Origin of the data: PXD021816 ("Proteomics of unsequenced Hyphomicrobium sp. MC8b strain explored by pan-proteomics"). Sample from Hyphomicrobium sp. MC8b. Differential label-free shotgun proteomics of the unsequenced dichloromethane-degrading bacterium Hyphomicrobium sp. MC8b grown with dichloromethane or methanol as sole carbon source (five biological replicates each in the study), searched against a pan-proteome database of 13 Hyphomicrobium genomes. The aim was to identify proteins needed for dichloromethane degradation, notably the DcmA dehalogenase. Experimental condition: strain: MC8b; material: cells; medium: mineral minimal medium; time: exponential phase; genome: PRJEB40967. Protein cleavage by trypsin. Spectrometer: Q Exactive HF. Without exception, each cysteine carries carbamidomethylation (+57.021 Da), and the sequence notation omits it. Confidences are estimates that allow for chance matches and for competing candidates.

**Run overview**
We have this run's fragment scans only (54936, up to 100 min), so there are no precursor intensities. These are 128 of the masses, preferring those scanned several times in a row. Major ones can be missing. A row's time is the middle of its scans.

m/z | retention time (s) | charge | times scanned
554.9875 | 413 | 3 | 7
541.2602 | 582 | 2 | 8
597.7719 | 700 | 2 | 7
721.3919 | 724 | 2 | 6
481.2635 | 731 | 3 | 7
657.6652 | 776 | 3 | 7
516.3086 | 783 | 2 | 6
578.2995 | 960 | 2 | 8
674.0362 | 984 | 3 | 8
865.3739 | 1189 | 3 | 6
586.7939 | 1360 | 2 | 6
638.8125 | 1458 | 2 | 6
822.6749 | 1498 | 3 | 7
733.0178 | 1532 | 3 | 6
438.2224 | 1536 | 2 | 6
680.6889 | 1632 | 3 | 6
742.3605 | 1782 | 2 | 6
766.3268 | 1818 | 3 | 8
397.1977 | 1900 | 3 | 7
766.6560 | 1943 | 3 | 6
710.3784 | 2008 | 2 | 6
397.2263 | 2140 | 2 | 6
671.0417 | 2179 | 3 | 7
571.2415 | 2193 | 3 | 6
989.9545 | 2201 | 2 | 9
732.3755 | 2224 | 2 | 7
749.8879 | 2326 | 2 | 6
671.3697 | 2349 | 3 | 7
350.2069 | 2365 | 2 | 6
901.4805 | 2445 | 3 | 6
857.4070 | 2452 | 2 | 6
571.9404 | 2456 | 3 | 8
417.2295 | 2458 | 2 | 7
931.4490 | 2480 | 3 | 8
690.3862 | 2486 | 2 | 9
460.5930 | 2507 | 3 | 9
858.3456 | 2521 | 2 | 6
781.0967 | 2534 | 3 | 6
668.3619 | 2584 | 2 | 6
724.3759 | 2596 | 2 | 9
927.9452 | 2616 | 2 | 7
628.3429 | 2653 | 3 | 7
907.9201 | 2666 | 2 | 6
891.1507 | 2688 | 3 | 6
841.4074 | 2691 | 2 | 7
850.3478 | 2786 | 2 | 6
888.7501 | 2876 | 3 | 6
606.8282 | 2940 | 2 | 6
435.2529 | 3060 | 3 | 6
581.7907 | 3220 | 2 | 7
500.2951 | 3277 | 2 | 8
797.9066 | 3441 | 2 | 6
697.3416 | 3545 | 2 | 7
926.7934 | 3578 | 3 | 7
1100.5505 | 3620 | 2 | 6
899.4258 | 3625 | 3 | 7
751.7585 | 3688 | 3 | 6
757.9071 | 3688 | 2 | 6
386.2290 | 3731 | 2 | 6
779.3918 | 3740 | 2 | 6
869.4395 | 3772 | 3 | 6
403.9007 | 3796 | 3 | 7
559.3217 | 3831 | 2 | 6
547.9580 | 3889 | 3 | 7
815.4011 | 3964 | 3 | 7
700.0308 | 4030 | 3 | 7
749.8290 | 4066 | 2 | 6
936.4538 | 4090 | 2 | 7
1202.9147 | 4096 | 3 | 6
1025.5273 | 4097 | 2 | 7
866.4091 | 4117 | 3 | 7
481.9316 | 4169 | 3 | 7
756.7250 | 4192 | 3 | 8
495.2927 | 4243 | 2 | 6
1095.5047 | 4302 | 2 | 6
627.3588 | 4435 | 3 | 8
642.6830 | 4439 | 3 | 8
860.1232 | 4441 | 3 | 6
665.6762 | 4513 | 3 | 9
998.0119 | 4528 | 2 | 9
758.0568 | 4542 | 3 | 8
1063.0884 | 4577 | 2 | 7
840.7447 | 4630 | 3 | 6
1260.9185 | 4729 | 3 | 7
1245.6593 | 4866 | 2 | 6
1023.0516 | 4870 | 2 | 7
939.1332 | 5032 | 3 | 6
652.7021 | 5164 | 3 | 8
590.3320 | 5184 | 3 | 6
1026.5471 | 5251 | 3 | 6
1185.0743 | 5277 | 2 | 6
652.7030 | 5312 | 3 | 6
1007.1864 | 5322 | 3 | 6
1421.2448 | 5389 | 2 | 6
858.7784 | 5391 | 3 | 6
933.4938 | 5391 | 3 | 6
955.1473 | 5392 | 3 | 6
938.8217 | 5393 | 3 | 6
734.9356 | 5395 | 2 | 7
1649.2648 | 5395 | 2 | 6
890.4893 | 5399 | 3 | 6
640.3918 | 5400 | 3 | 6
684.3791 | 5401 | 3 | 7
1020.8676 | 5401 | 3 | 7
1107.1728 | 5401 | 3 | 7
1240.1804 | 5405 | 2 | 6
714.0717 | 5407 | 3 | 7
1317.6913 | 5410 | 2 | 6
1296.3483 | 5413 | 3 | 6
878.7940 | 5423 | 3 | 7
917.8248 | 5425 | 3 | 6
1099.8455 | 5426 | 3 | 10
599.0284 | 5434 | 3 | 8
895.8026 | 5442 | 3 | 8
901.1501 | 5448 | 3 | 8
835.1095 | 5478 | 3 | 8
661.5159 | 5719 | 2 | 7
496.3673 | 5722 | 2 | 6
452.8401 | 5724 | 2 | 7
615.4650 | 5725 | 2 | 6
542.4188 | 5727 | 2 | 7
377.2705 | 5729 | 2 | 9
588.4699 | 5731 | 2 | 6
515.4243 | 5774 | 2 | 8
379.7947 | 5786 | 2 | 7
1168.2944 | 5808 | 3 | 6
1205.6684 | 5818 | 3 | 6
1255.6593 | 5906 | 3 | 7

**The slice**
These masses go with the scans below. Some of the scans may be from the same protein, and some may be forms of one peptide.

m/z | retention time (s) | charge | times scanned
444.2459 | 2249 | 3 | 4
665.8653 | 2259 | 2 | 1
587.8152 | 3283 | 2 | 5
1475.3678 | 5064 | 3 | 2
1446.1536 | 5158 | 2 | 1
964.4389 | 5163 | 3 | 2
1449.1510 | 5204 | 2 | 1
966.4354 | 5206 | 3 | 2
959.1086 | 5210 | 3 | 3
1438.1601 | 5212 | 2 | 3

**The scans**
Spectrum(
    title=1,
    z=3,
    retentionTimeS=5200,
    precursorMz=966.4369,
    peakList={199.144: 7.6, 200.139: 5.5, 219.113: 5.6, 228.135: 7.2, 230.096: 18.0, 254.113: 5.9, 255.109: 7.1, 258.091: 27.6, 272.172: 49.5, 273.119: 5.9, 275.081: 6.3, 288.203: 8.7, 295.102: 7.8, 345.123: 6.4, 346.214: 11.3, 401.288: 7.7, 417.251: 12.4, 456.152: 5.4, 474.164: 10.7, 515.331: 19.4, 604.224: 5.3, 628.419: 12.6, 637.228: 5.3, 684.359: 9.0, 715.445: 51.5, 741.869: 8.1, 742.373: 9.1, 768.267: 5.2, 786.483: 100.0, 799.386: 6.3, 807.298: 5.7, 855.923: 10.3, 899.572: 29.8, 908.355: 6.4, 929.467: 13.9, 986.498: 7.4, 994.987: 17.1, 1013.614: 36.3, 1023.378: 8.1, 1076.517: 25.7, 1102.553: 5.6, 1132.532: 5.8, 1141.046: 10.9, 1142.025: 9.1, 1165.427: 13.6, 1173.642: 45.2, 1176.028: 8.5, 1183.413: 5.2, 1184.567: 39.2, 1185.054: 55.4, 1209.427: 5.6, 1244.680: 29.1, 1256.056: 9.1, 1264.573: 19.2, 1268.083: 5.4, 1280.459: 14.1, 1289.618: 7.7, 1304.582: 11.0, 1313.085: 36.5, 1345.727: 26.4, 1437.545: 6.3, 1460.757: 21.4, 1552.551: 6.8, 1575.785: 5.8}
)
Candidates:
1) ASNPCSEYMFLDDTACNLASLNLLR with a sodium ion in place of a proton (+21.982 Da) (unlocalised) | 90%
Protein: Vitamin B12-dependent ribonucleotide reductase (SAMN04488557_1937, A0A1I7NFM8, Hyphomicrobium facile)
Fragment matches: 288.203 (y2) | 401.288 (y3) | 515.331 (y4) | 628.419 (y5) | 715.445 (y6) | 786.483 (y7) | 899.572 (y8) | 1013.614 (y9) | 1173.642 (y10) | 1244.680 (y11) | 1345.727 (y12) | 1460.757 (y13) | 799.386 (y14²⁺) | 855.923 (y15²⁺) | 929.467 (y16²⁺) | 994.987 (y17²⁺) | 1076.517 (y18²⁺) | 1141.046 (y19²⁺) | 1184.567 (y20²⁺) | 1264.573 (y21²⁺) | 1313.085 (y22²⁺) | 273.119 (b3) | 1437.545 (b12) | 1552.551 (b13) | 1132.532 (y19-NH3²⁺) | 1176.028 (y20-NH3²⁺) | 1256.056 (y21-NH3²⁺) | 1304.582 (y22-NH3²⁺) | 255.109 (b3-H2O) | 200.139 (internal-NL-CO) | 228.135 (internal-NL) | 230.096 (internal-PC-CO) | 258.091 (internal-PC) | 275.081 (internal-CN) | 345.123 (internal-PCS) | 474.164 (internal-PCSE) | 637.228 (internal-PCSEY) | 768.267 (internal-PCSEYM)

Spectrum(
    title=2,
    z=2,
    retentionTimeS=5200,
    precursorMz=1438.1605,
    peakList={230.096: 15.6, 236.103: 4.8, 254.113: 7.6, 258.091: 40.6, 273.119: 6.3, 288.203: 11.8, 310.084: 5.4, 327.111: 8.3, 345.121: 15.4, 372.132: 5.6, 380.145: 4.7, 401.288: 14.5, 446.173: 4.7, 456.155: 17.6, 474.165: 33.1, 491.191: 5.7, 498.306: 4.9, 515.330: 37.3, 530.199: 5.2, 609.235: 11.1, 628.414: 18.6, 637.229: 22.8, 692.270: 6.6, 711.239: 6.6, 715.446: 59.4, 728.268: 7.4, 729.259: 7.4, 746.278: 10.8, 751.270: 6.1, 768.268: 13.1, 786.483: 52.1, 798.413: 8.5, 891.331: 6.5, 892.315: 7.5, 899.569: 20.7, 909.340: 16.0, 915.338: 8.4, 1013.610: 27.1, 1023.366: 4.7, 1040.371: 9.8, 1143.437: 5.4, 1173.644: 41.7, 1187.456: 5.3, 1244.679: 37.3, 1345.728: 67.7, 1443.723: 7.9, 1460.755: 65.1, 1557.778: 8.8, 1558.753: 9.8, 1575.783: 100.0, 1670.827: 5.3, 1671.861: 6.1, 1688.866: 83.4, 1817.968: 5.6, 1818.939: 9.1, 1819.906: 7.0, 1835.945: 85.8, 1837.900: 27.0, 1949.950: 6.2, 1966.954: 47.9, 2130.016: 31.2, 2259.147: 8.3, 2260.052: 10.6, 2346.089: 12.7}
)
Compared with scan 1, the neutral mass is about 21.98 Da lighter. Recurring here: scan 1's y6, y7, y8, y9, y10, y11, y12 and y13.
Candidates:
1) ASNPCSEYMFLDDTACNLASLNLLR | 99%
Protein: Vitamin B12-dependent ribonucleotide reductase (SAMN04488557_1937, A0A1I7NFM8, Hyphomicrobium facile)
Fragment matches: 288.203 (y2) | 401.288 (y3) | 515.330 (y4) | 628.414 (y5) | 715.446 (y6) | 786.483 (y7) | 899.569 (y8) | 1013.610 (y9) | 1173.644 (y10) | 1244.679 (y11) | 1345.728 (y12) | 1460.755 (y13) | 1575.783 (y14) | 1688.866 (y15) | 1835.945 (y16) | 1966.954 (y17) | 2130.016 (y18) | 2346.089 (y20) | 273.119 (b3) | 530.199 (b5) | 746.278 (b7) | 909.340 (b8) | 1040.371 (b9) | 1187.456 (b10) | 498.306 (y4-NH3) | 1443.723 (y13-NH3) | 1557.778 (y14-H2O) | 1558.753 (y14-NH3) | 1949.950 (y17-NH3) | 728.268 (b7-H2O) | 891.331 (b8-H2O) | 892.315 (b8-NH3) | 230.096 (internal-PC-CO) | 258.091 (internal-PC) | 327.111 (internal-PCS-H2O) | 345.121 (internal-PCS) | 372.132 (internal-NPC) | 380.145 (internal-SEY) | 474.165 (internal-PCSE) | 637.229 (internal-PCSEY) | 768.268 (internal-PCSEYM)

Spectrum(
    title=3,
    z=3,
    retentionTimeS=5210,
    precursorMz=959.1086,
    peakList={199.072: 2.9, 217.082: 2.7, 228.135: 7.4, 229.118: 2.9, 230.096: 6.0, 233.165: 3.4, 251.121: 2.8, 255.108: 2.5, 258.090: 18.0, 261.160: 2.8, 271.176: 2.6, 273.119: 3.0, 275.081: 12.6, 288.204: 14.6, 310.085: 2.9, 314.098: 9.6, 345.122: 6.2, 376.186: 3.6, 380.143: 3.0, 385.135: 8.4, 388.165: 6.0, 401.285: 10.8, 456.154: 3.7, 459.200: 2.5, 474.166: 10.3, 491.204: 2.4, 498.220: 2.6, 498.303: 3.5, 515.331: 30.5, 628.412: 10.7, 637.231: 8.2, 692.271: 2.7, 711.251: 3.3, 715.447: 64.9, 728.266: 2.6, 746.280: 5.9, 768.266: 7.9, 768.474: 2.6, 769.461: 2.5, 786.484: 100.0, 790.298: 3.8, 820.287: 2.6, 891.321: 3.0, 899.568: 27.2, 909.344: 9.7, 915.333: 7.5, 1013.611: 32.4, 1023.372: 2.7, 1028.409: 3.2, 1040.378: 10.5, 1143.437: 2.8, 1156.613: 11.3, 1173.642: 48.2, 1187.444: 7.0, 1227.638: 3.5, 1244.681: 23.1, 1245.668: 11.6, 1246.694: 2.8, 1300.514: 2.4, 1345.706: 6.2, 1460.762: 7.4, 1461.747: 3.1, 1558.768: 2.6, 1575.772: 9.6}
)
Same neutral mass as scan 2, at another charge and at about the same time. The peaks in common include that scan's y7, y8, y9, y10, y11, y12, y13 and y14.
Candidates:
1) ASNPCSEYMFLDDTACNLASLNLLR | 99%
Protein: Vitamin B12-dependent ribonucleotide reductase (SAMN04488557_1937, A0A1I7NFM8, Hyphomicrobium facile)
Fragment matches: 288.204 (y2) | 401.285 (y3) | 515.331 (y4) | 628.412 (y5) | 715.447 (y6) | 786.484 (y7) | 899.568 (y8) | 1013.611 (y9) | 1173.642 (y10) | 1244.681 (y11) | 1345.706 (y12) | 1460.762 (y13) | 1575.772 (y14) | 273.119 (b3) | 746.280 (b7) | 909.344 (b8) | 1040.378 (b9) | 1187.444 (b10) | 1300.514 (b11) | 271.176 (y2-NH3) | 498.303 (y4-NH3) | 768.474 (y7-H2O) | 769.461 (y7-NH3) | 1156.613 (y10-NH3) | 1227.638 (y11-NH3) | 1558.768 (y14-NH3) | 255.108 (b3-H2O) | 728.266 (b7-H2O) | 891.321 (b8-H2O) | 1023.372 (b9-NH3) | 199.072 (internal-SE-H2O) | 217.082 (internal-SE) | 228.135 (internal-NL) | 229.118 (internal-LD) | 230.096 (internal-PC-CO) | 233.165 (internal-FL-CO) | 258.090 (internal-PC) | 261.160 (internal-FL) | 275.081 (internal-CN) | 345.122 (internal-PCS) | 376.186 (internal-FLD) | 380.143 (internal-SEY) | 388.165 (internal-CNL) | 459.200 (internal-ACNL) | 474.166 (internal-PCSE) | 637.231 (internal-PCSEY) | 768.266 (internal-PCSEYM)

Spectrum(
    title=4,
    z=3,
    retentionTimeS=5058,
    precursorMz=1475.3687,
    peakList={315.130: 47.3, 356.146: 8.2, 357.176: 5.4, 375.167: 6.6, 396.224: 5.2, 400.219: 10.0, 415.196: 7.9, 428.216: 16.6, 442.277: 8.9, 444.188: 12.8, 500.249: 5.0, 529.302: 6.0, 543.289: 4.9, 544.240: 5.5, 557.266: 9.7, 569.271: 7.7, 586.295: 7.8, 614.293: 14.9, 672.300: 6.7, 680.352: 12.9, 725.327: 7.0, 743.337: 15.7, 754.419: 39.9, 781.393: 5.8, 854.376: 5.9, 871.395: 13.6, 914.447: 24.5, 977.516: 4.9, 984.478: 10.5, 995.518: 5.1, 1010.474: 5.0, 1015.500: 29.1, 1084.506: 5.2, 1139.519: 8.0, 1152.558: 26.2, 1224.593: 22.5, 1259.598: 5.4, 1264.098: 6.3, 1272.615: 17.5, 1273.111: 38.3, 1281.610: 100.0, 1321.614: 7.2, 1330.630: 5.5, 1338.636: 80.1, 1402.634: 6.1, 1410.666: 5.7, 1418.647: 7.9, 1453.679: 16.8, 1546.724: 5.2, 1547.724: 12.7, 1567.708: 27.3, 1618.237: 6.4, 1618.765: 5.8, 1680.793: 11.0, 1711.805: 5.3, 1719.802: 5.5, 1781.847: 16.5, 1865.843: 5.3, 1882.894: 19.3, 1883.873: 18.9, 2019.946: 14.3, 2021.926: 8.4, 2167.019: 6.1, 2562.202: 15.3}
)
Candidates:
1) AQDLWEQIGFAAWASADPGIQFHTTINDWHTCPQSGPIR selected as M+2 | 99%
Protein: Vitamin B12-dependent ribonucleotide reductase (SAMN04488557_1937, A0A1I7NFM8, Hyphomicrobium facile)
Fragment matches: 442.277 (y4) | 529.302 (y5) | 754.419 (y7) | 914.447 (y8) | 1015.500 (y9) | 1152.558 (y10) | 1338.636 (y11) | 1453.679 (y12) | 1567.708 (y13) | 1680.793 (y14) | 1781.847 (y15) | 1882.894 (y16) | 2019.946 (y17) | 1010.474 (y17²⁺) | 2167.019 (y18) | 2562.202 (y22) | 1281.610 (y22²⁺) | 1546.724 (y27²⁺) | 1719.802 (y31²⁺) | 315.130 (b3) | 428.216 (b4) | 614.293 (b5) | 743.337 (b6) | 871.395 (b7) | 984.478 (b8) | 1259.598 (b11) | 1330.630 (b12) | 1321.614 (y11-NH3) | 1865.843 (y16-NH3) | 1139.519 (y19-NH3²⁺) | 1272.615 (y22-H2O²⁺) | 1273.111 (y22-NH3²⁺) | 725.327 (b6-H2O) | 854.376 (b7-NH3) | 400.219 (a4) | 586.295 (a5) | 357.176 (internal-QDL) | 396.224 (internal-PGIQ) | 415.196 (internal-DLW) | 444.188 (internal-WEQ) | 543.289 (internal-PGIQF) | 544.240 (internal-DLWE) | 680.352 (internal-PGIQFH)

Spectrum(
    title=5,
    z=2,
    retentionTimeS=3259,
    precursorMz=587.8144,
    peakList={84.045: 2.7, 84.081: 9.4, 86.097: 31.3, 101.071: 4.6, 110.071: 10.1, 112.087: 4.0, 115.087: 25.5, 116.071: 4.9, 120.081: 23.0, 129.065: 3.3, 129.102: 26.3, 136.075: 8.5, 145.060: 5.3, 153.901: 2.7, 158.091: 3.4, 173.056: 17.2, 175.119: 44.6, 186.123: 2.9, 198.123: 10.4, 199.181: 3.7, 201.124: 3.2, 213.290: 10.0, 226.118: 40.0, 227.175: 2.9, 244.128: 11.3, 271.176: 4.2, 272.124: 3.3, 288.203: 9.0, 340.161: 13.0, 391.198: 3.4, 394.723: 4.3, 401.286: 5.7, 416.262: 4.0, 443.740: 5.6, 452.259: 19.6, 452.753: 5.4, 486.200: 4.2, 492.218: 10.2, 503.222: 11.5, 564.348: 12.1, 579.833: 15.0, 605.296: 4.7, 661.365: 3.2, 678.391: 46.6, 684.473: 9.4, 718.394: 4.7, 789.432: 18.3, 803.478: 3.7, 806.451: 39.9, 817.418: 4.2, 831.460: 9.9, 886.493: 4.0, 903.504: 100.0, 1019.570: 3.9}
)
Candidates:
1) DGVPQNYILR | 99%
Protein: Vitamin B12-dependent ribonucleotide reductase (SAMN04488557_1937, A0A1I7NFM8, Hyphomicrobium facile)
Fragment matches: 175.119 (y1) | 288.203 (y2) | 401.286 (y3) | 564.348 (y4) | 678.391 (y5) | 806.451 (y6) | 903.504 (y7) | 452.259 (y7²⁺) | 173.056 (b2) | 272.124 (b3) | 158.091 (y1-NH3) | 271.176 (y2-NH3) | 661.365 (y5-NH3) | 789.432 (y6-NH3) | 443.740 (y7-NH3²⁺) | 145.060 (a2) | 244.128 (a3) | 198.123 (internal-PQ-CO) | 199.181 (internal-IL-CO) | 226.118 (internal-PQ) | 227.175 (internal-IL) | 340.161 (internal-PQN) | 391.198 (internal-NYI) | 503.222 (internal-PQNY) | 84.045 (imm Q-NH3) | 86.097 (imm L/I) | 101.071 (imm Q) | 112.087 (imm R-NH3) | 136.075 (imm Y)

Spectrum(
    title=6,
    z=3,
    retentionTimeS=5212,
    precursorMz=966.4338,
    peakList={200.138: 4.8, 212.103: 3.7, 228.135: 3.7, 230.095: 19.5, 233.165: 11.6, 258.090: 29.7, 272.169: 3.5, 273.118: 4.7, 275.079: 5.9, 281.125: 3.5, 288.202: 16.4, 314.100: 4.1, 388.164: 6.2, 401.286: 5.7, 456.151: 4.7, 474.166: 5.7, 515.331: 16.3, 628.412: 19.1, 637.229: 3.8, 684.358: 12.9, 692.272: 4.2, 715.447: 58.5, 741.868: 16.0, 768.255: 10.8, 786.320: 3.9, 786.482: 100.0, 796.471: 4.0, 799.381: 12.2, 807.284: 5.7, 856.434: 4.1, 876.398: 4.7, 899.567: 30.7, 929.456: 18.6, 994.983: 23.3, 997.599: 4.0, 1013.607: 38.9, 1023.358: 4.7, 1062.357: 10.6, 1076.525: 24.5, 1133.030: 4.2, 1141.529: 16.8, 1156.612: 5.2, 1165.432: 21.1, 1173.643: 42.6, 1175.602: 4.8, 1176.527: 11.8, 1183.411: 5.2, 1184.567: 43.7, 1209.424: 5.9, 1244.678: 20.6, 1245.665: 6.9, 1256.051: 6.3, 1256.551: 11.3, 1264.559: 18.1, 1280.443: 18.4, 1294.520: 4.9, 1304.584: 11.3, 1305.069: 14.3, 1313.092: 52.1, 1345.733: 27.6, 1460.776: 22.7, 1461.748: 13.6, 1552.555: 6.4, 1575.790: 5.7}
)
Same precursor as scan 1 and at about the same time. Recurring here: that scan's y13, y14²⁺, y16²⁺, y17²⁺, y18²⁺, y20²⁺, y21²⁺ and y22²⁺.
Candidates:
1) ASNPCSEYMFLDDTACNLASLNLLR with a sodium ion in place of a proton (+21.982 Da); the site is not settled | 90%
Protein: Vitamin B12-dependent ribonucleotide reductase (SAMN04488557_1937, A0A1I7NFM8, Hyphomicrobium facile)
Fragment matches: 288.202 (y2) | 401.286 (y3) | 515.331 (y4) | 628.412 (y5) | 715.447 (y6) | 786.482 (y7) | 899.567 (y8) | 1013.607 (y9) | 1173.643 (y10) | 1244.678 (y11) | 1345.733 (y12) | 1460.776 (y13) | 799.381 (y14²⁺) | 929.456 (y16²⁺) | 994.983 (y17²⁺) | 1076.525 (y18²⁺) | 1184.567 (y20²⁺) | 1264.559 (y21²⁺) | 1313.092 (y22²⁺) | 273.118 (b3) | 1552.555 (b13) | 1156.612 (y10-NH3) | 1256.051 (y21-NH3²⁺) | 1304.584 (y22-NH3²⁺) | 1023.358 (b9-NH3) | 200.138 (internal-NL-CO) | 212.103 (internal-NP) | 228.135 (internal-NL) | 230.095 (internal-PC-CO) | 258.090 (internal-PC) | 275.079 (internal-CN) | 388.164 (internal-CNL) | 474.166 (internal-PCSE) | 637.229 (internal-PCSEY) | 1256.551 (y21-NH3²⁺ 13C)

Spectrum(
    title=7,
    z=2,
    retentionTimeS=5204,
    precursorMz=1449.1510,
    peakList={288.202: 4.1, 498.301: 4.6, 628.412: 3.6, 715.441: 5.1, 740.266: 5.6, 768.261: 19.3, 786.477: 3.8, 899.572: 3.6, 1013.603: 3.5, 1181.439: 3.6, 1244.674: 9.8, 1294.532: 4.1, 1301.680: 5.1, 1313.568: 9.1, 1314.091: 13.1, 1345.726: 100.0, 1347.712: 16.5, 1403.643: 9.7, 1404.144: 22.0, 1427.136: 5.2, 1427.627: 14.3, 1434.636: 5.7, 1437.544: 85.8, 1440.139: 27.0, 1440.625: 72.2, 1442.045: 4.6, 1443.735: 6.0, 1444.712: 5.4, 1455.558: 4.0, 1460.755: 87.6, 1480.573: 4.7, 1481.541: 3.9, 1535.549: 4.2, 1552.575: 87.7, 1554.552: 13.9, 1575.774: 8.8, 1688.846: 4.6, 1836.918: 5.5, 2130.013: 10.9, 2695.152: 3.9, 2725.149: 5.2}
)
Same neutral mass as scan 1, at another charge and at about the same time. A modification may sit on another residue here, which would move the fragments between the two sites. The peaks in common include scan 1's y5, y6, y7, y8, y9, y11, y12 and y13.
Candidates:
1) ASNPCSEYMFLDDTACNLASLNLLR with a sodium ion in place of a proton (+21.982 Da) (unlocalised) | 90%
Protein: Vitamin B12-dependent ribonucleotide reductase (SAMN04488557_1937, A0A1I7NFM8, Hyphomicrobium facile)
Fragment matches: 288.202 (y2) | 628.412 (y5) | 715.441 (y6) | 786.477 (y7) | 899.572 (y8) | 1013.603 (y9) | 1244.674 (y11) | 1345.726 (y12) | 1460.755 (y13) | 1575.774 (y14) | 1688.846 (y15) | 2130.013 (y18) | 768.261 (b7) | 1437.544 (b12) | 1552.575 (b13) | 498.301 (y4-NH3) | 1443.735 (y13-NH3) | 1535.549 (b13-NH3) | 740.266 (a7) | 1440.139 (p-H2O²⁺) | 1440.625 (p-NH3²⁺)

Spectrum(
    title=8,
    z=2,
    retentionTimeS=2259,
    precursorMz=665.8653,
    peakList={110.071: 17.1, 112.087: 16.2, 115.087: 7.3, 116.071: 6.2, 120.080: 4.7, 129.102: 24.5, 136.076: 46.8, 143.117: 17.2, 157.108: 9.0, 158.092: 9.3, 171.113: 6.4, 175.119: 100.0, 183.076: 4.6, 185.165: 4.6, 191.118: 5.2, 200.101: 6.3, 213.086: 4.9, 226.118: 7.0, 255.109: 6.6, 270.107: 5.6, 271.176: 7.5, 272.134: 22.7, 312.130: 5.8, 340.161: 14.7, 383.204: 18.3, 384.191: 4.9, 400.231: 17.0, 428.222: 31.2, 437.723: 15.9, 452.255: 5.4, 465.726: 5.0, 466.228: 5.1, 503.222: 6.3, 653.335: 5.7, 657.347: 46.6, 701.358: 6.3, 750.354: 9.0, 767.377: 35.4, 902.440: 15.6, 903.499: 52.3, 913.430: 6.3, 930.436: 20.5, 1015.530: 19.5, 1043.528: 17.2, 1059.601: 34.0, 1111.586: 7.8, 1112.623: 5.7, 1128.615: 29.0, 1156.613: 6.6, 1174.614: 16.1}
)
Relative to scan 5, this peptide measures about 156.10 Da heavier. The peaks in common include scan 5's y1, y7 and y7²⁺. Moved by the same mass: scan 5's b3 to 428.222 (b4 here).
Candidates:
1) RDGVPQNYILR | 99%
Protein: Vitamin B12-dependent ribonucleotide reductase (SAMN04488557_1937, A0A1I7NFM8, Hyphomicrobium facile)
Fragment matches: 175.119 (y1) | 903.499 (y7) | 452.255 (y7²⁺) | 1059.601 (y9) | 1174.614 (y10) | 272.134 (b2) | 428.222 (b4) | 653.335 (b6) | 767.377 (b7) | 384.191 (b7²⁺) | 930.436 (b8) | 465.726 (b8²⁺) | 1043.528 (b9) | 1156.613 (b10) | 157.108 (y1-H2O) | 158.092 (y1-NH3) | 271.176 (y2-NH3) | 255.109 (b2-NH3) | 312.130 (b3-NH3) | 750.354 (b7-NH3) | 913.430 (b8-NH3) | 400.231 (a4) | 902.440 (a8) | 1015.530 (a9) | 1128.615 (a10) | 657.347 (p-NH3²⁺) | 226.118 (internal-PQ) | 340.161 (internal-PQN) | 503.222 (internal-PQNY) | 112.087 (imm R-NH3) | 136.076 (imm Y) | 466.228 (b8²⁺ 13C)

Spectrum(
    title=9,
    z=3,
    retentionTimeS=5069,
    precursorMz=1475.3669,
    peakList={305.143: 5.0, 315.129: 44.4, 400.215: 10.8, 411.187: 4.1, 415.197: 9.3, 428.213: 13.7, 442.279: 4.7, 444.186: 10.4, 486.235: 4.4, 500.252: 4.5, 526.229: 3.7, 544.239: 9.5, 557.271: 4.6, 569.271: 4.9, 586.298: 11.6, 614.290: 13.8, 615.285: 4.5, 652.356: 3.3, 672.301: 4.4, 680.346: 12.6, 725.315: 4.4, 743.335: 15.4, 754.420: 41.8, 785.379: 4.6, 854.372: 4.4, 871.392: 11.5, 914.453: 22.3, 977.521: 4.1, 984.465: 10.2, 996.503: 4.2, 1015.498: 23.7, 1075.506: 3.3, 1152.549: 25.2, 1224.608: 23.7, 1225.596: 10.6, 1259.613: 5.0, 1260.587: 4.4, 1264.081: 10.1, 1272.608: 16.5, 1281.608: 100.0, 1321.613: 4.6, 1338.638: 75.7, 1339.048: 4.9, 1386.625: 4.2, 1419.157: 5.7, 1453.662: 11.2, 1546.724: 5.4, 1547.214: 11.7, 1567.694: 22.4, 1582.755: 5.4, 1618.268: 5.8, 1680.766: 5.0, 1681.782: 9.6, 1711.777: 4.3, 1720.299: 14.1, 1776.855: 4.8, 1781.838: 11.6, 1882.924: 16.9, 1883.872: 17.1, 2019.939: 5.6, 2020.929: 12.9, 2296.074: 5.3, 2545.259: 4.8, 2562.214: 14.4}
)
Candidates:
1) AQDLWEQIGFAAWASADPGIQFHTTINDWHTCPQSGPIR selected as M+2 | 95%
Protein: Vitamin B12-dependent ribonucleotide reductase (SAMN04488557_1937, A0A1I7NFM8, Hyphomicrobium facile)
Fragment matches: 442.279 (y4) | 754.420 (y7) | 914.453 (y8) | 1015.498 (y9) | 1152.549 (y10) | 1338.638 (y11) | 1453.662 (y12) | 1567.694 (y13) | 1680.766 (y14) | 1781.838 (y15) | 2019.939 (y17) | 2562.214 (y22) | 1281.608 (y22²⁺) | 1546.724 (y27²⁺) | 315.129 (b3) | 428.213 (b4) | 614.290 (b5) | 743.335 (b6) | 871.392 (b7) | 984.465 (b8) | 1259.613 (b11) | 1321.613 (y11-NH3) | 1075.506 (y18-NH3²⁺) | 1272.608 (y22-H2O²⁺) | 411.187 (b4-NH3) | 725.315 (b6-H2O) | 854.372 (b7-NH3) | 400.215 (a4) | 586.298 (a5) | 415.197 (internal-DLW) | 444.186 (internal-WEQ) | 544.239 (internal-DLWE) | 557.271 (internal-LWEQ) | 680.346 (internal-PGIQFH) | 1547.214 (y27²⁺ 13C) | 1681.782 (y14 13C) | 2020.929 (y17 13C)

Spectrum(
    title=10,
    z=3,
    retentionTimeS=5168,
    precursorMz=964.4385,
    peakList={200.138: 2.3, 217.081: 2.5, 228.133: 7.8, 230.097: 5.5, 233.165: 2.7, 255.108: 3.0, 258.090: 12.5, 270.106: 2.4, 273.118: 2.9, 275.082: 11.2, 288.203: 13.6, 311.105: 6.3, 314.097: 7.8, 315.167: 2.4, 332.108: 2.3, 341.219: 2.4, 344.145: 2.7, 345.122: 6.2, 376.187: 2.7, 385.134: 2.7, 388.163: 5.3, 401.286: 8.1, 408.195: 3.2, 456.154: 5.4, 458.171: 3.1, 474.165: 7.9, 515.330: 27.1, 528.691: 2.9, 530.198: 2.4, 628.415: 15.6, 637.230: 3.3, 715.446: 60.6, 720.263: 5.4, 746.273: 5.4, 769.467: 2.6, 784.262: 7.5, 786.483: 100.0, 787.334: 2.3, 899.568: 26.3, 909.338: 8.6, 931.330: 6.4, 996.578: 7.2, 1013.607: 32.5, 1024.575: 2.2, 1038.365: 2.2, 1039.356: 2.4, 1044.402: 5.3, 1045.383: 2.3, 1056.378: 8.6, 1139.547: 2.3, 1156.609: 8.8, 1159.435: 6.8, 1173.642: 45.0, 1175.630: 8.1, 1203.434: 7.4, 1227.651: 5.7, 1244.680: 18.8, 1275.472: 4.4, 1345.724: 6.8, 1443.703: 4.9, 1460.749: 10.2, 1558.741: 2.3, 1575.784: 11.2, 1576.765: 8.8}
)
Relative to scan 2, the neutral mass is about 15.99 Da heavier. The peaks in common include that scan's y7, y8, y9, y10, y11, y12, y13 and y14. Shifted by that mass: scan 2's b9 to 1056.378, b10 to 1203.434.
Candidates:
1) ASNPCSEYM(+15.99)FLDDTACNLASLNLLR | 99%
Protein: Vitamin B12-dependent ribonucleotide reductase (SAMN04488557_1937, A0A1I7NFM8, Hyphomicrobium facile)
Fragment matches: 288.203 (y2) | 401.286 (y3) | 515.330 (y4) | 628.415 (y5) | 715.446 (y6) | 786.483 (y7) | 899.568 (y8) | 1013.607 (y9) | 1173.642 (y10) | 1244.680 (y11) | 1345.724 (y12) | 1460.749 (y13) | 1575.784 (y14) | 273.118 (b3) | 530.198 (b5) | 746.273 (b7) | 909.338 (b8) | 1056.378 (b9) | 1203.434 (b10) | 769.467 (y7-NH3) | 996.578 (y9-NH3) | 1156.609 (y10-NH3) | 1227.651 (y11-NH3) | 1558.741 (y14-NH3) | 255.108 (b3-H2O) | 1038.365 (b9-H2O) | 1039.356 (b9-NH3) | 200.138 (internal-NL-CO) | 217.081 (internal-SE) | 228.133 (internal-NL) | 230.097 (internal-PC-CO) | 258.090 (internal-PC) | 275.082 (internal-CN) | 311.105 (internal-YM(+15.99)) | 314.097 (internal-DDT-H2O) | 315.167 (internal-SLN) | 332.108 (internal-DDT) | 341.219 (internal-LNL) | 344.145 (internal-LDD) | 345.122 (internal-PCS) | 376.187 (internal-FLD) | 388.163 (internal-CNL) | 408.195 (internal-M(+15.99)FL) | 458.171 (internal-YM(+15.99)F) | 474.165 (internal-PCSE) | 637.230 (internal-PCSEY) | 784.262 (internal-PCSEYM(+15.99))

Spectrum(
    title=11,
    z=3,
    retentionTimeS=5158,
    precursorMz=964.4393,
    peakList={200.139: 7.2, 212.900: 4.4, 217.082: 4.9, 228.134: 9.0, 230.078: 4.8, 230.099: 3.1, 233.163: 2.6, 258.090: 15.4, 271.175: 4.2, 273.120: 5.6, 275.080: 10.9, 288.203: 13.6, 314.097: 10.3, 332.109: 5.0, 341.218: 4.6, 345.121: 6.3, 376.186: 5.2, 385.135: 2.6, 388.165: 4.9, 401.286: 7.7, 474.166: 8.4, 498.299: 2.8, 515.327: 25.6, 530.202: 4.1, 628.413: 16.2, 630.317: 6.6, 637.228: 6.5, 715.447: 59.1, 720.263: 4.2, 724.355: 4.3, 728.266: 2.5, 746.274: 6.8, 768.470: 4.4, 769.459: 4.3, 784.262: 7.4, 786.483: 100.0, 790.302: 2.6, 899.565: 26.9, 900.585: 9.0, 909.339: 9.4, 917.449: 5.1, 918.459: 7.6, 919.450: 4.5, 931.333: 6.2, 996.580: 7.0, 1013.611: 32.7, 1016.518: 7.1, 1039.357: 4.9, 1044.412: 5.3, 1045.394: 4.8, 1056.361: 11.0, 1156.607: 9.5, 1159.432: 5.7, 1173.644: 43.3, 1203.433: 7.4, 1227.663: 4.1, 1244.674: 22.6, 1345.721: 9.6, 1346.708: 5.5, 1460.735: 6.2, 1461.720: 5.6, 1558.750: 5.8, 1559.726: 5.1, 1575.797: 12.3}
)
The same precursor as scan 10 and at about the same time. Recurring here: that scan's y7, y8, y9, y10, y11, y12, y13 and y14.
Candidates:
1) ASNPCSEYM(+15.99)FLDDTACNLASLNLLR | 99%
Protein: Vitamin B12-dependent ribonucleotide reductase (SAMN04488557_1937, A0A1I7NFM8, Hyphomicrobium facile)
Fragment matches: 288.203 (y2) | 401.286 (y3) | 515.327 (y4) | 628.413 (y5) | 715.447 (y6) | 786.483 (y7) | 899.565 (y8) | 1013.611 (y9) | 1173.644 (y10) | 1244.674 (y11) | 1345.721 (y12) | 1460.735 (y13) | 1575.797 (y14) | 918.459 (y16²⁺) | 273.120 (b3) | 530.202 (b5) | 746.274 (b7) | 909.339 (b8) | 1056.361 (b9) | 1203.433 (b10) | 271.175 (y2-NH3) | 498.299 (y4-NH3) | 768.470 (y7-H2O) | 769.459 (y7-NH3) | 996.580 (y9-NH3) | 1156.607 (y10-NH3) | 1227.663 (y11-NH3) | 1558.750 (y14-NH3) | 728.266 (b7-H2O) | 1039.357 (b9-NH3) | 200.139 (internal-NL-CO) | 217.082 (internal-SE) | 228.134 (internal-NL) | 258.090 (internal-PC) | 275.080 (internal-CN) | 314.097 (internal-DDT-H2O) | 332.109 (internal-DDT) | 341.218 (internal-LNL) | 345.121 (internal-PCS) | 376.186 (internal-FLD) | 388.165 (internal-CNL) | 474.166 (internal-PCSE) | 637.228 (internal-PCSEY) | 784.262 (internal-PCSEYM(+15.99))

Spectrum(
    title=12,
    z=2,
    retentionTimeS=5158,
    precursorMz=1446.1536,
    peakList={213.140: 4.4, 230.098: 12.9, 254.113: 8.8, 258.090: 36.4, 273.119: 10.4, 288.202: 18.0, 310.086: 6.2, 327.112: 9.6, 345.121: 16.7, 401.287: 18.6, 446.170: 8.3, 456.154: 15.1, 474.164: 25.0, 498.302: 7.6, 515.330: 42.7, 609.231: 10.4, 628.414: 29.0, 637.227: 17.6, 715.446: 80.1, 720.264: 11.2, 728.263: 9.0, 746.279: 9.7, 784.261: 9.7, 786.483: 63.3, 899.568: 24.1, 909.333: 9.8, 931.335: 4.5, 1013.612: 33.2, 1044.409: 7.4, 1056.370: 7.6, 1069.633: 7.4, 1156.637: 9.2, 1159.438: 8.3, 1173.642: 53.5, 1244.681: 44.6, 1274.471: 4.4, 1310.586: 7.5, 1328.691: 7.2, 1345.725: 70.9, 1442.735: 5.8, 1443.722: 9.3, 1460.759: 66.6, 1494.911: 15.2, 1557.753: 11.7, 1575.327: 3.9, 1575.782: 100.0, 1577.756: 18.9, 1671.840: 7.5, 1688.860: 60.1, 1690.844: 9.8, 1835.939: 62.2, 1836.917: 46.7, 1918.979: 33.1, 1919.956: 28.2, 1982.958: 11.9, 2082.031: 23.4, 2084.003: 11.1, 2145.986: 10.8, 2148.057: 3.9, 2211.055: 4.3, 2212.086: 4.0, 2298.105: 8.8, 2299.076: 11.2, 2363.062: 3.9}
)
Same neutral mass as scan 10, in a different charge state and at about the same time. The peaks in common include that scan's y7, y8, y9, y10, y11, y12, y13 and y14.
Candidates:
1) ASNPCSEYM(+15.99)FLDDTACNLASLNLLR | 99%
Protein: Vitamin B12-dependent ribonucleotide reductase (SAMN04488557_1937, A0A1I7NFM8, Hyphomicrobium facile)
Fragment matches: 288.202 (y2) | 401.287 (y3) | 515.330 (y4) | 628.414 (y5) | 715.446 (y6) | 786.483 (y7) | 899.568 (y8) | 1013.612 (y9) | 1173.642 (y10) | 1244.681 (y11) | 1345.725 (y12) | 1460.759 (y13) | 1575.782 (y14) | 1688.860 (y15) | 1835.939 (y16) | 1982.958 (y17) | 273.119 (b3) | 746.279 (b7) | 909.333 (b8) | 1056.370 (b9) | 498.302 (y4-NH3) | 1328.691 (y12-NH3) | 1442.735 (y13-H2O) | 1443.722 (y13-NH3) | 1557.753 (y14-H2O) | 1671.840 (y15-NH3) | 1918.979 (y17-CH4SO) | 2082.031 (y18-CH4SO) | 2298.105 (y20-CH4SO) | 728.263 (b7-H2O) | 258.090 (internal-PC) | 327.112 (internal-PCS-H2O) | 345.121 (internal-PCS) | 474.164 (internal-PCSE) | 637.227 (internal-PCSEY) | 784.261 (internal-PCSEYM(+15.99))

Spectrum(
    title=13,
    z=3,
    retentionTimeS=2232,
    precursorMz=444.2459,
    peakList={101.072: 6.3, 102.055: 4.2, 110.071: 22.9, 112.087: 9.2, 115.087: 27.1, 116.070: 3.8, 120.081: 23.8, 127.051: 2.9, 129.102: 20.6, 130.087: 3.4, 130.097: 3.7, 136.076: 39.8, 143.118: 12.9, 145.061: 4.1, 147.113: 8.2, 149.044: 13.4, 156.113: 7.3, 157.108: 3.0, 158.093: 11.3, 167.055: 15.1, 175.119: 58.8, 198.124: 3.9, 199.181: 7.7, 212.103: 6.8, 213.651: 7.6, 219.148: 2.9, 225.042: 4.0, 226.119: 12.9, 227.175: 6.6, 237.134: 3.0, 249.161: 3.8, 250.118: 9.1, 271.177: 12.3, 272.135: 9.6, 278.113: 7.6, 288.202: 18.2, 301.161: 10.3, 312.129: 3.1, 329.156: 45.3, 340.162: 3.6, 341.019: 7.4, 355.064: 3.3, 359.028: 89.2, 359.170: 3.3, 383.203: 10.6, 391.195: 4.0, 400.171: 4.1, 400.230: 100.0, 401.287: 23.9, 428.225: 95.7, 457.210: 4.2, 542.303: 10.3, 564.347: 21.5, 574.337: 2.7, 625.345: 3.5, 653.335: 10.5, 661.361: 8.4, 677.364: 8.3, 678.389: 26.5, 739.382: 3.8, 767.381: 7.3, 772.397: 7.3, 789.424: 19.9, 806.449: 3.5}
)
The same neutral mass as scan 8, in a different charge state and at about the same time. The peaks in common include scan 8's b2, b4, b6, b7 and y1.
Candidates:
1) RDGVPQNYILR | 99%
Protein: Vitamin B12-dependent ribonucleotide reductase (SAMN04488557_1937, A0A1I7NFM8, Hyphomicrobium facile)
Fragment matches: 175.119 (y1) | 288.202 (y2) | 401.287 (y3) | 564.347 (y4) | 678.389 (y5) | 806.449 (y6) | 272.135 (b2) | 329.156 (b3) | 428.225 (b4) | 653.335 (b6) | 767.381 (b7) | 157.108 (y1-H2O) | 158.093 (y1-NH3) | 271.177 (y2-NH3) | 661.361 (y5-NH3) | 789.424 (y6-NH3) | 312.129 (b3-NH3) | 457.210 (b8-NH3²⁺) | 301.161 (a3) | 400.230 (a4) | 625.345 (a6) | 739.382 (a7) | 198.124 (internal-PQ-CO) | 199.181 (internal-IL-CO) | 226.119 (internal-PQ) | 227.175 (internal-IL) | 250.118 (internal-NY-CO) | 278.113 (internal-NY) | 340.162 (internal-PQN) | 391.195 (internal-NYI) | 101.072 (imm Q) | 112.087 (imm R-NH3) | 136.076 (imm Y)

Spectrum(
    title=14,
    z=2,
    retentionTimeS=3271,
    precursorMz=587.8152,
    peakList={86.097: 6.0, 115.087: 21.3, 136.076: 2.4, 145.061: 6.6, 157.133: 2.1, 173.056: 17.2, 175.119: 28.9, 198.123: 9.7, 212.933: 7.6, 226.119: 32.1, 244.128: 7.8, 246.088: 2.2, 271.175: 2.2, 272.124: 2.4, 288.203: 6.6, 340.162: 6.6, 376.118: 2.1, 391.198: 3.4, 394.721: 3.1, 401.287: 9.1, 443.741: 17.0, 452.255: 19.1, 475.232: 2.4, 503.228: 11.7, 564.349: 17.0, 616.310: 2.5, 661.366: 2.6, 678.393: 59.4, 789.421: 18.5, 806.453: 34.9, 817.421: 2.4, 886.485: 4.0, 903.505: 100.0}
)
The same precursor as scan 5 and at about the same time. The peaks in common include scan 5's y1, y2, y3, y4, y5, y6, y7 and y7²⁺.
Candidates:
1) DGVPQNYILR | 99%
Protein: Vitamin B12-dependent ribonucleotide reductase (SAMN04488557_1937, A0A1I7NFM8, Hyphomicrobium facile)
Fragment matches: 175.119 (y1) | 288.203 (y2) | 401.287 (y3) | 564.349 (y4) | 678.393 (y5) | 806.453 (y6) | 903.505 (y7) | 452.255 (y7²⁺) | 173.056 (b2) | 272.124 (b3) | 271.175 (y2-NH3) | 661.366 (y5-NH3) | 789.421 (y6-NH3) | 886.485 (y7-NH3) | 443.741 (y7-NH3²⁺) | 145.061 (a2) | 244.128 (a3) | 198.123 (internal-PQ-CO) | 226.119 (internal-PQ) | 340.162 (internal-PQN) | 391.198 (internal-NYI) | 503.228 (internal-PQNY) | 616.310 (internal-PQNYI) | 86.097 (imm L/I) | 136.076 (imm Y)

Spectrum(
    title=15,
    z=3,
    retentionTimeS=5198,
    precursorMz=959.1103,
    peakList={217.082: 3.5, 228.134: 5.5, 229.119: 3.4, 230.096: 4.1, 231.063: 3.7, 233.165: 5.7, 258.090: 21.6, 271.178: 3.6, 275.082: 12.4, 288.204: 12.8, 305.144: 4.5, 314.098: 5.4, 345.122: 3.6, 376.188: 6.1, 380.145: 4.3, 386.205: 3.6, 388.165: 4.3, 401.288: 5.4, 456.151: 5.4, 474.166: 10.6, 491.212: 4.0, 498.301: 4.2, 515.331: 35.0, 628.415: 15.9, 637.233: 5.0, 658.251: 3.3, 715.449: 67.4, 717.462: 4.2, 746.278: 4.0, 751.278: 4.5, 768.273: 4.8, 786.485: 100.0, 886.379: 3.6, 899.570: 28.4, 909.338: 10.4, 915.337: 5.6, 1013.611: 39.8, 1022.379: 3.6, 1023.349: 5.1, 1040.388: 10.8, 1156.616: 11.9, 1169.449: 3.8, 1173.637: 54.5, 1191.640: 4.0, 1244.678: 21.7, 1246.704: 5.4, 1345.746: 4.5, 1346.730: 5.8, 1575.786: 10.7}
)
The same neutral mass as scan 2, at another charge and at about the same time. Recurring here: scan 2's y5, y6, y7, y8, y9, y10, y11 and y14.
Candidates:
1) ASNPCSEYMFLDDTACNLASLNLLR | 99%
Protein: Vitamin B12-dependent ribonucleotide reductase (SAMN04488557_1937, A0A1I7NFM8, Hyphomicrobium facile)
Fragment matches: 288.204 (y2) | 401.288 (y3) | 515.331 (y4) | 628.415 (y5) | 715.449 (y6) | 786.485 (y7) | 899.570 (y8) | 1013.611 (y9) | 1173.637 (y10) | 1244.678 (y11) | 1575.786 (y14) | 746.278 (b7) | 909.338 (b8) | 1040.388 (b9) | 271.178 (y2-NH3) | 498.301 (y4-NH3) | 1156.616 (y10-NH3) | 1022.379 (b9-H2O) | 1023.349 (b9-NH3) | 1169.449 (b10-H2O) | 217.082 (internal-SE) | 228.134 (internal-NL) | 229.119 (internal-LD) | 230.096 (internal-PC-CO) | 231.063 (internal-DD) | 258.090 (internal-PC) | 275.082 (internal-CN) | 345.122 (internal-PCS) | 376.188 (internal-FLD) | 380.145 (internal-SEY) | 386.205 (internal-NLAS) | 388.165 (internal-CNL) | 474.166 (internal-PCSE) | 491.212 (internal-FLDD) | 637.233 (internal-PCSEY) | 768.273 (internal-PCSEYM)

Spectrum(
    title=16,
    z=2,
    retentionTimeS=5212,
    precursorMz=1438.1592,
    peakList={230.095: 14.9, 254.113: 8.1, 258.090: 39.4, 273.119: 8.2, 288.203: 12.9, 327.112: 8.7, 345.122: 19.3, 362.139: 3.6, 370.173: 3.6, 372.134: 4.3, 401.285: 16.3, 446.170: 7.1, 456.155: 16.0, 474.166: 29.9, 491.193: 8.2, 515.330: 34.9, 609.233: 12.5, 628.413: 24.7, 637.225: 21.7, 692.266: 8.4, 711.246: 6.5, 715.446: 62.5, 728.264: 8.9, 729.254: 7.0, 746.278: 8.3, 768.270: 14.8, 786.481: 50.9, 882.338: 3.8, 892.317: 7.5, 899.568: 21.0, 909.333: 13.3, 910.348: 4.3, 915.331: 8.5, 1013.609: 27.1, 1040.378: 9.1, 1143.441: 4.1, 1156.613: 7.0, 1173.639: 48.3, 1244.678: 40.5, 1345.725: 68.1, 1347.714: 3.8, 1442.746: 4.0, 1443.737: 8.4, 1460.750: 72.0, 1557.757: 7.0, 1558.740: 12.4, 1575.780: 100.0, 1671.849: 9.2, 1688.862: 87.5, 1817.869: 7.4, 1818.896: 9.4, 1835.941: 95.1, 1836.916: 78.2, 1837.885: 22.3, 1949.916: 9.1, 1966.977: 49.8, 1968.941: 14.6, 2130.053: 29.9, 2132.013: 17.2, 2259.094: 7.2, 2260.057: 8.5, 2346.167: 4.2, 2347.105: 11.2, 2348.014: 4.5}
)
The same neutral mass as scan 3, in a different charge state and at about the same time. Shared peaks include scan 3's y7, y8, y9, y10, y11, y12, y13 and y14.
Candidates:
1) ASNPCSEYMFLDDTACNLASLNLLR | 99%
Protein: Vitamin B12-dependent ribonucleotide reductase (SAMN04488557_1937, A0A1I7NFM8, Hyphomicrobium facile)
Fragment matches: 288.203 (y2) | 401.285 (y3) | 515.330 (y4) | 628.413 (y5) | 715.446 (y6) | 786.481 (y7) | 899.568 (y8) | 1013.609 (y9) | 1173.639 (y10) | 1244.678 (y11) | 1345.725 (y12) | 1460.750 (y13) | 1575.780 (y14) | 1688.862 (y15) | 1835.941 (y16) | 1966.977 (y17) | 2259.094 (y19) | 273.119 (b3) | 370.173 (b4) | 746.278 (b7) | 909.333 (b8) | 1040.378 (b9) | 1156.613 (y10-NH3) | 1442.746 (y13-H2O) | 1443.737 (y13-NH3) | 1557.757 (y14-H2O) | 1558.740 (y14-NH3) | 1671.849 (y15-NH3) | 1818.896 (y16-NH3) | 728.264 (b7-H2O) | 729.254 (b7-NH3) | 892.317 (b8-NH3) | 230.095 (internal-PC-CO) | 258.090 (internal-PC) | 327.112 (internal-PCS-H2O) | 345.122 (internal-PCS) | 372.134 (internal-NPC) | 474.166 (internal-PCSE) | 637.225 (internal-PCSEY) | 768.270 (internal-PCSEYM)

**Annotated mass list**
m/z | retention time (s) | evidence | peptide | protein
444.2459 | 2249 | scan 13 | RDGVPQNYILR | Vitamin B12-dependent ribonucleotide reductase (A0A1I7NFM8)
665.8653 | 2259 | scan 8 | RDGVPQNYILR | Vitamin B12-dependent ribonucleotide reductase (A0A1I7NFM8)
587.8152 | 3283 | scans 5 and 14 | DGVPQNYILR | Vitamin B12-dependent ribonucleotide reductase (A0A1I7NFM8)
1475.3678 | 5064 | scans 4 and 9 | AQDLWEQIGFAAWASADPGIQFHTTINDWHTCPQSGPIR selected as M+2 | Vitamin B12-dependent ribonucleotide reductase (A0A1I7NFM8)
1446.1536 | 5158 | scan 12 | ASNPCSEYM(+15.99)FLDDTACNLASLNLLR | Vitamin B12-dependent ribonucleotide reductase (A0A1I7NFM8)
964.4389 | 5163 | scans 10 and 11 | ASNPCSEYM(+15.99)FLDDTACNLASLNLLR | Vitamin B12-dependent ribonucleotide reductase (A0A1I7NFM8)
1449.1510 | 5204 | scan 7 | ASNPCSEYMFLDDTACNLASLNLLR and a sodium ion in place of a proton (+21.982 Da), position not fixed by the fragments | Vitamin B12-dependent ribonucleotide reductase (A0A1I7NFM8)
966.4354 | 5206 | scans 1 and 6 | ASNPCSEYMFLDDTACNLASLNLLR and a sodium ion in place of a proton (+21.982 Da), position not fixed by the fragments | Vitamin B12-dependent ribonucleotide reductase (A0A1I7NFM8)
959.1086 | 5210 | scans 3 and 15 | ASNPCSEYMFLDDTACNLASLNLLR | Vitamin B12-dependent ribonucleotide reductase (A0A1I7NFM8)
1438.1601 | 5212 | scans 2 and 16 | ASNPCSEYMFLDDTACNLASLNLLR | Vitamin B12-dependent ribonucleotide reductase (A0A1I7NFM8)

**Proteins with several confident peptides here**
- Scans 1, 2, 3, 4, 5, 6, 7, 8, 9, 10, 11, 12, 13, 14, 15 and 16: 4 peptides of Vitamin B12-dependent ribonucleotide reductase (SAMN04488557_1937, A0A1I7NFM8, Hyphomicrobium facile). These scans cover residues 353-363 and 433-496 of its 1253 residues.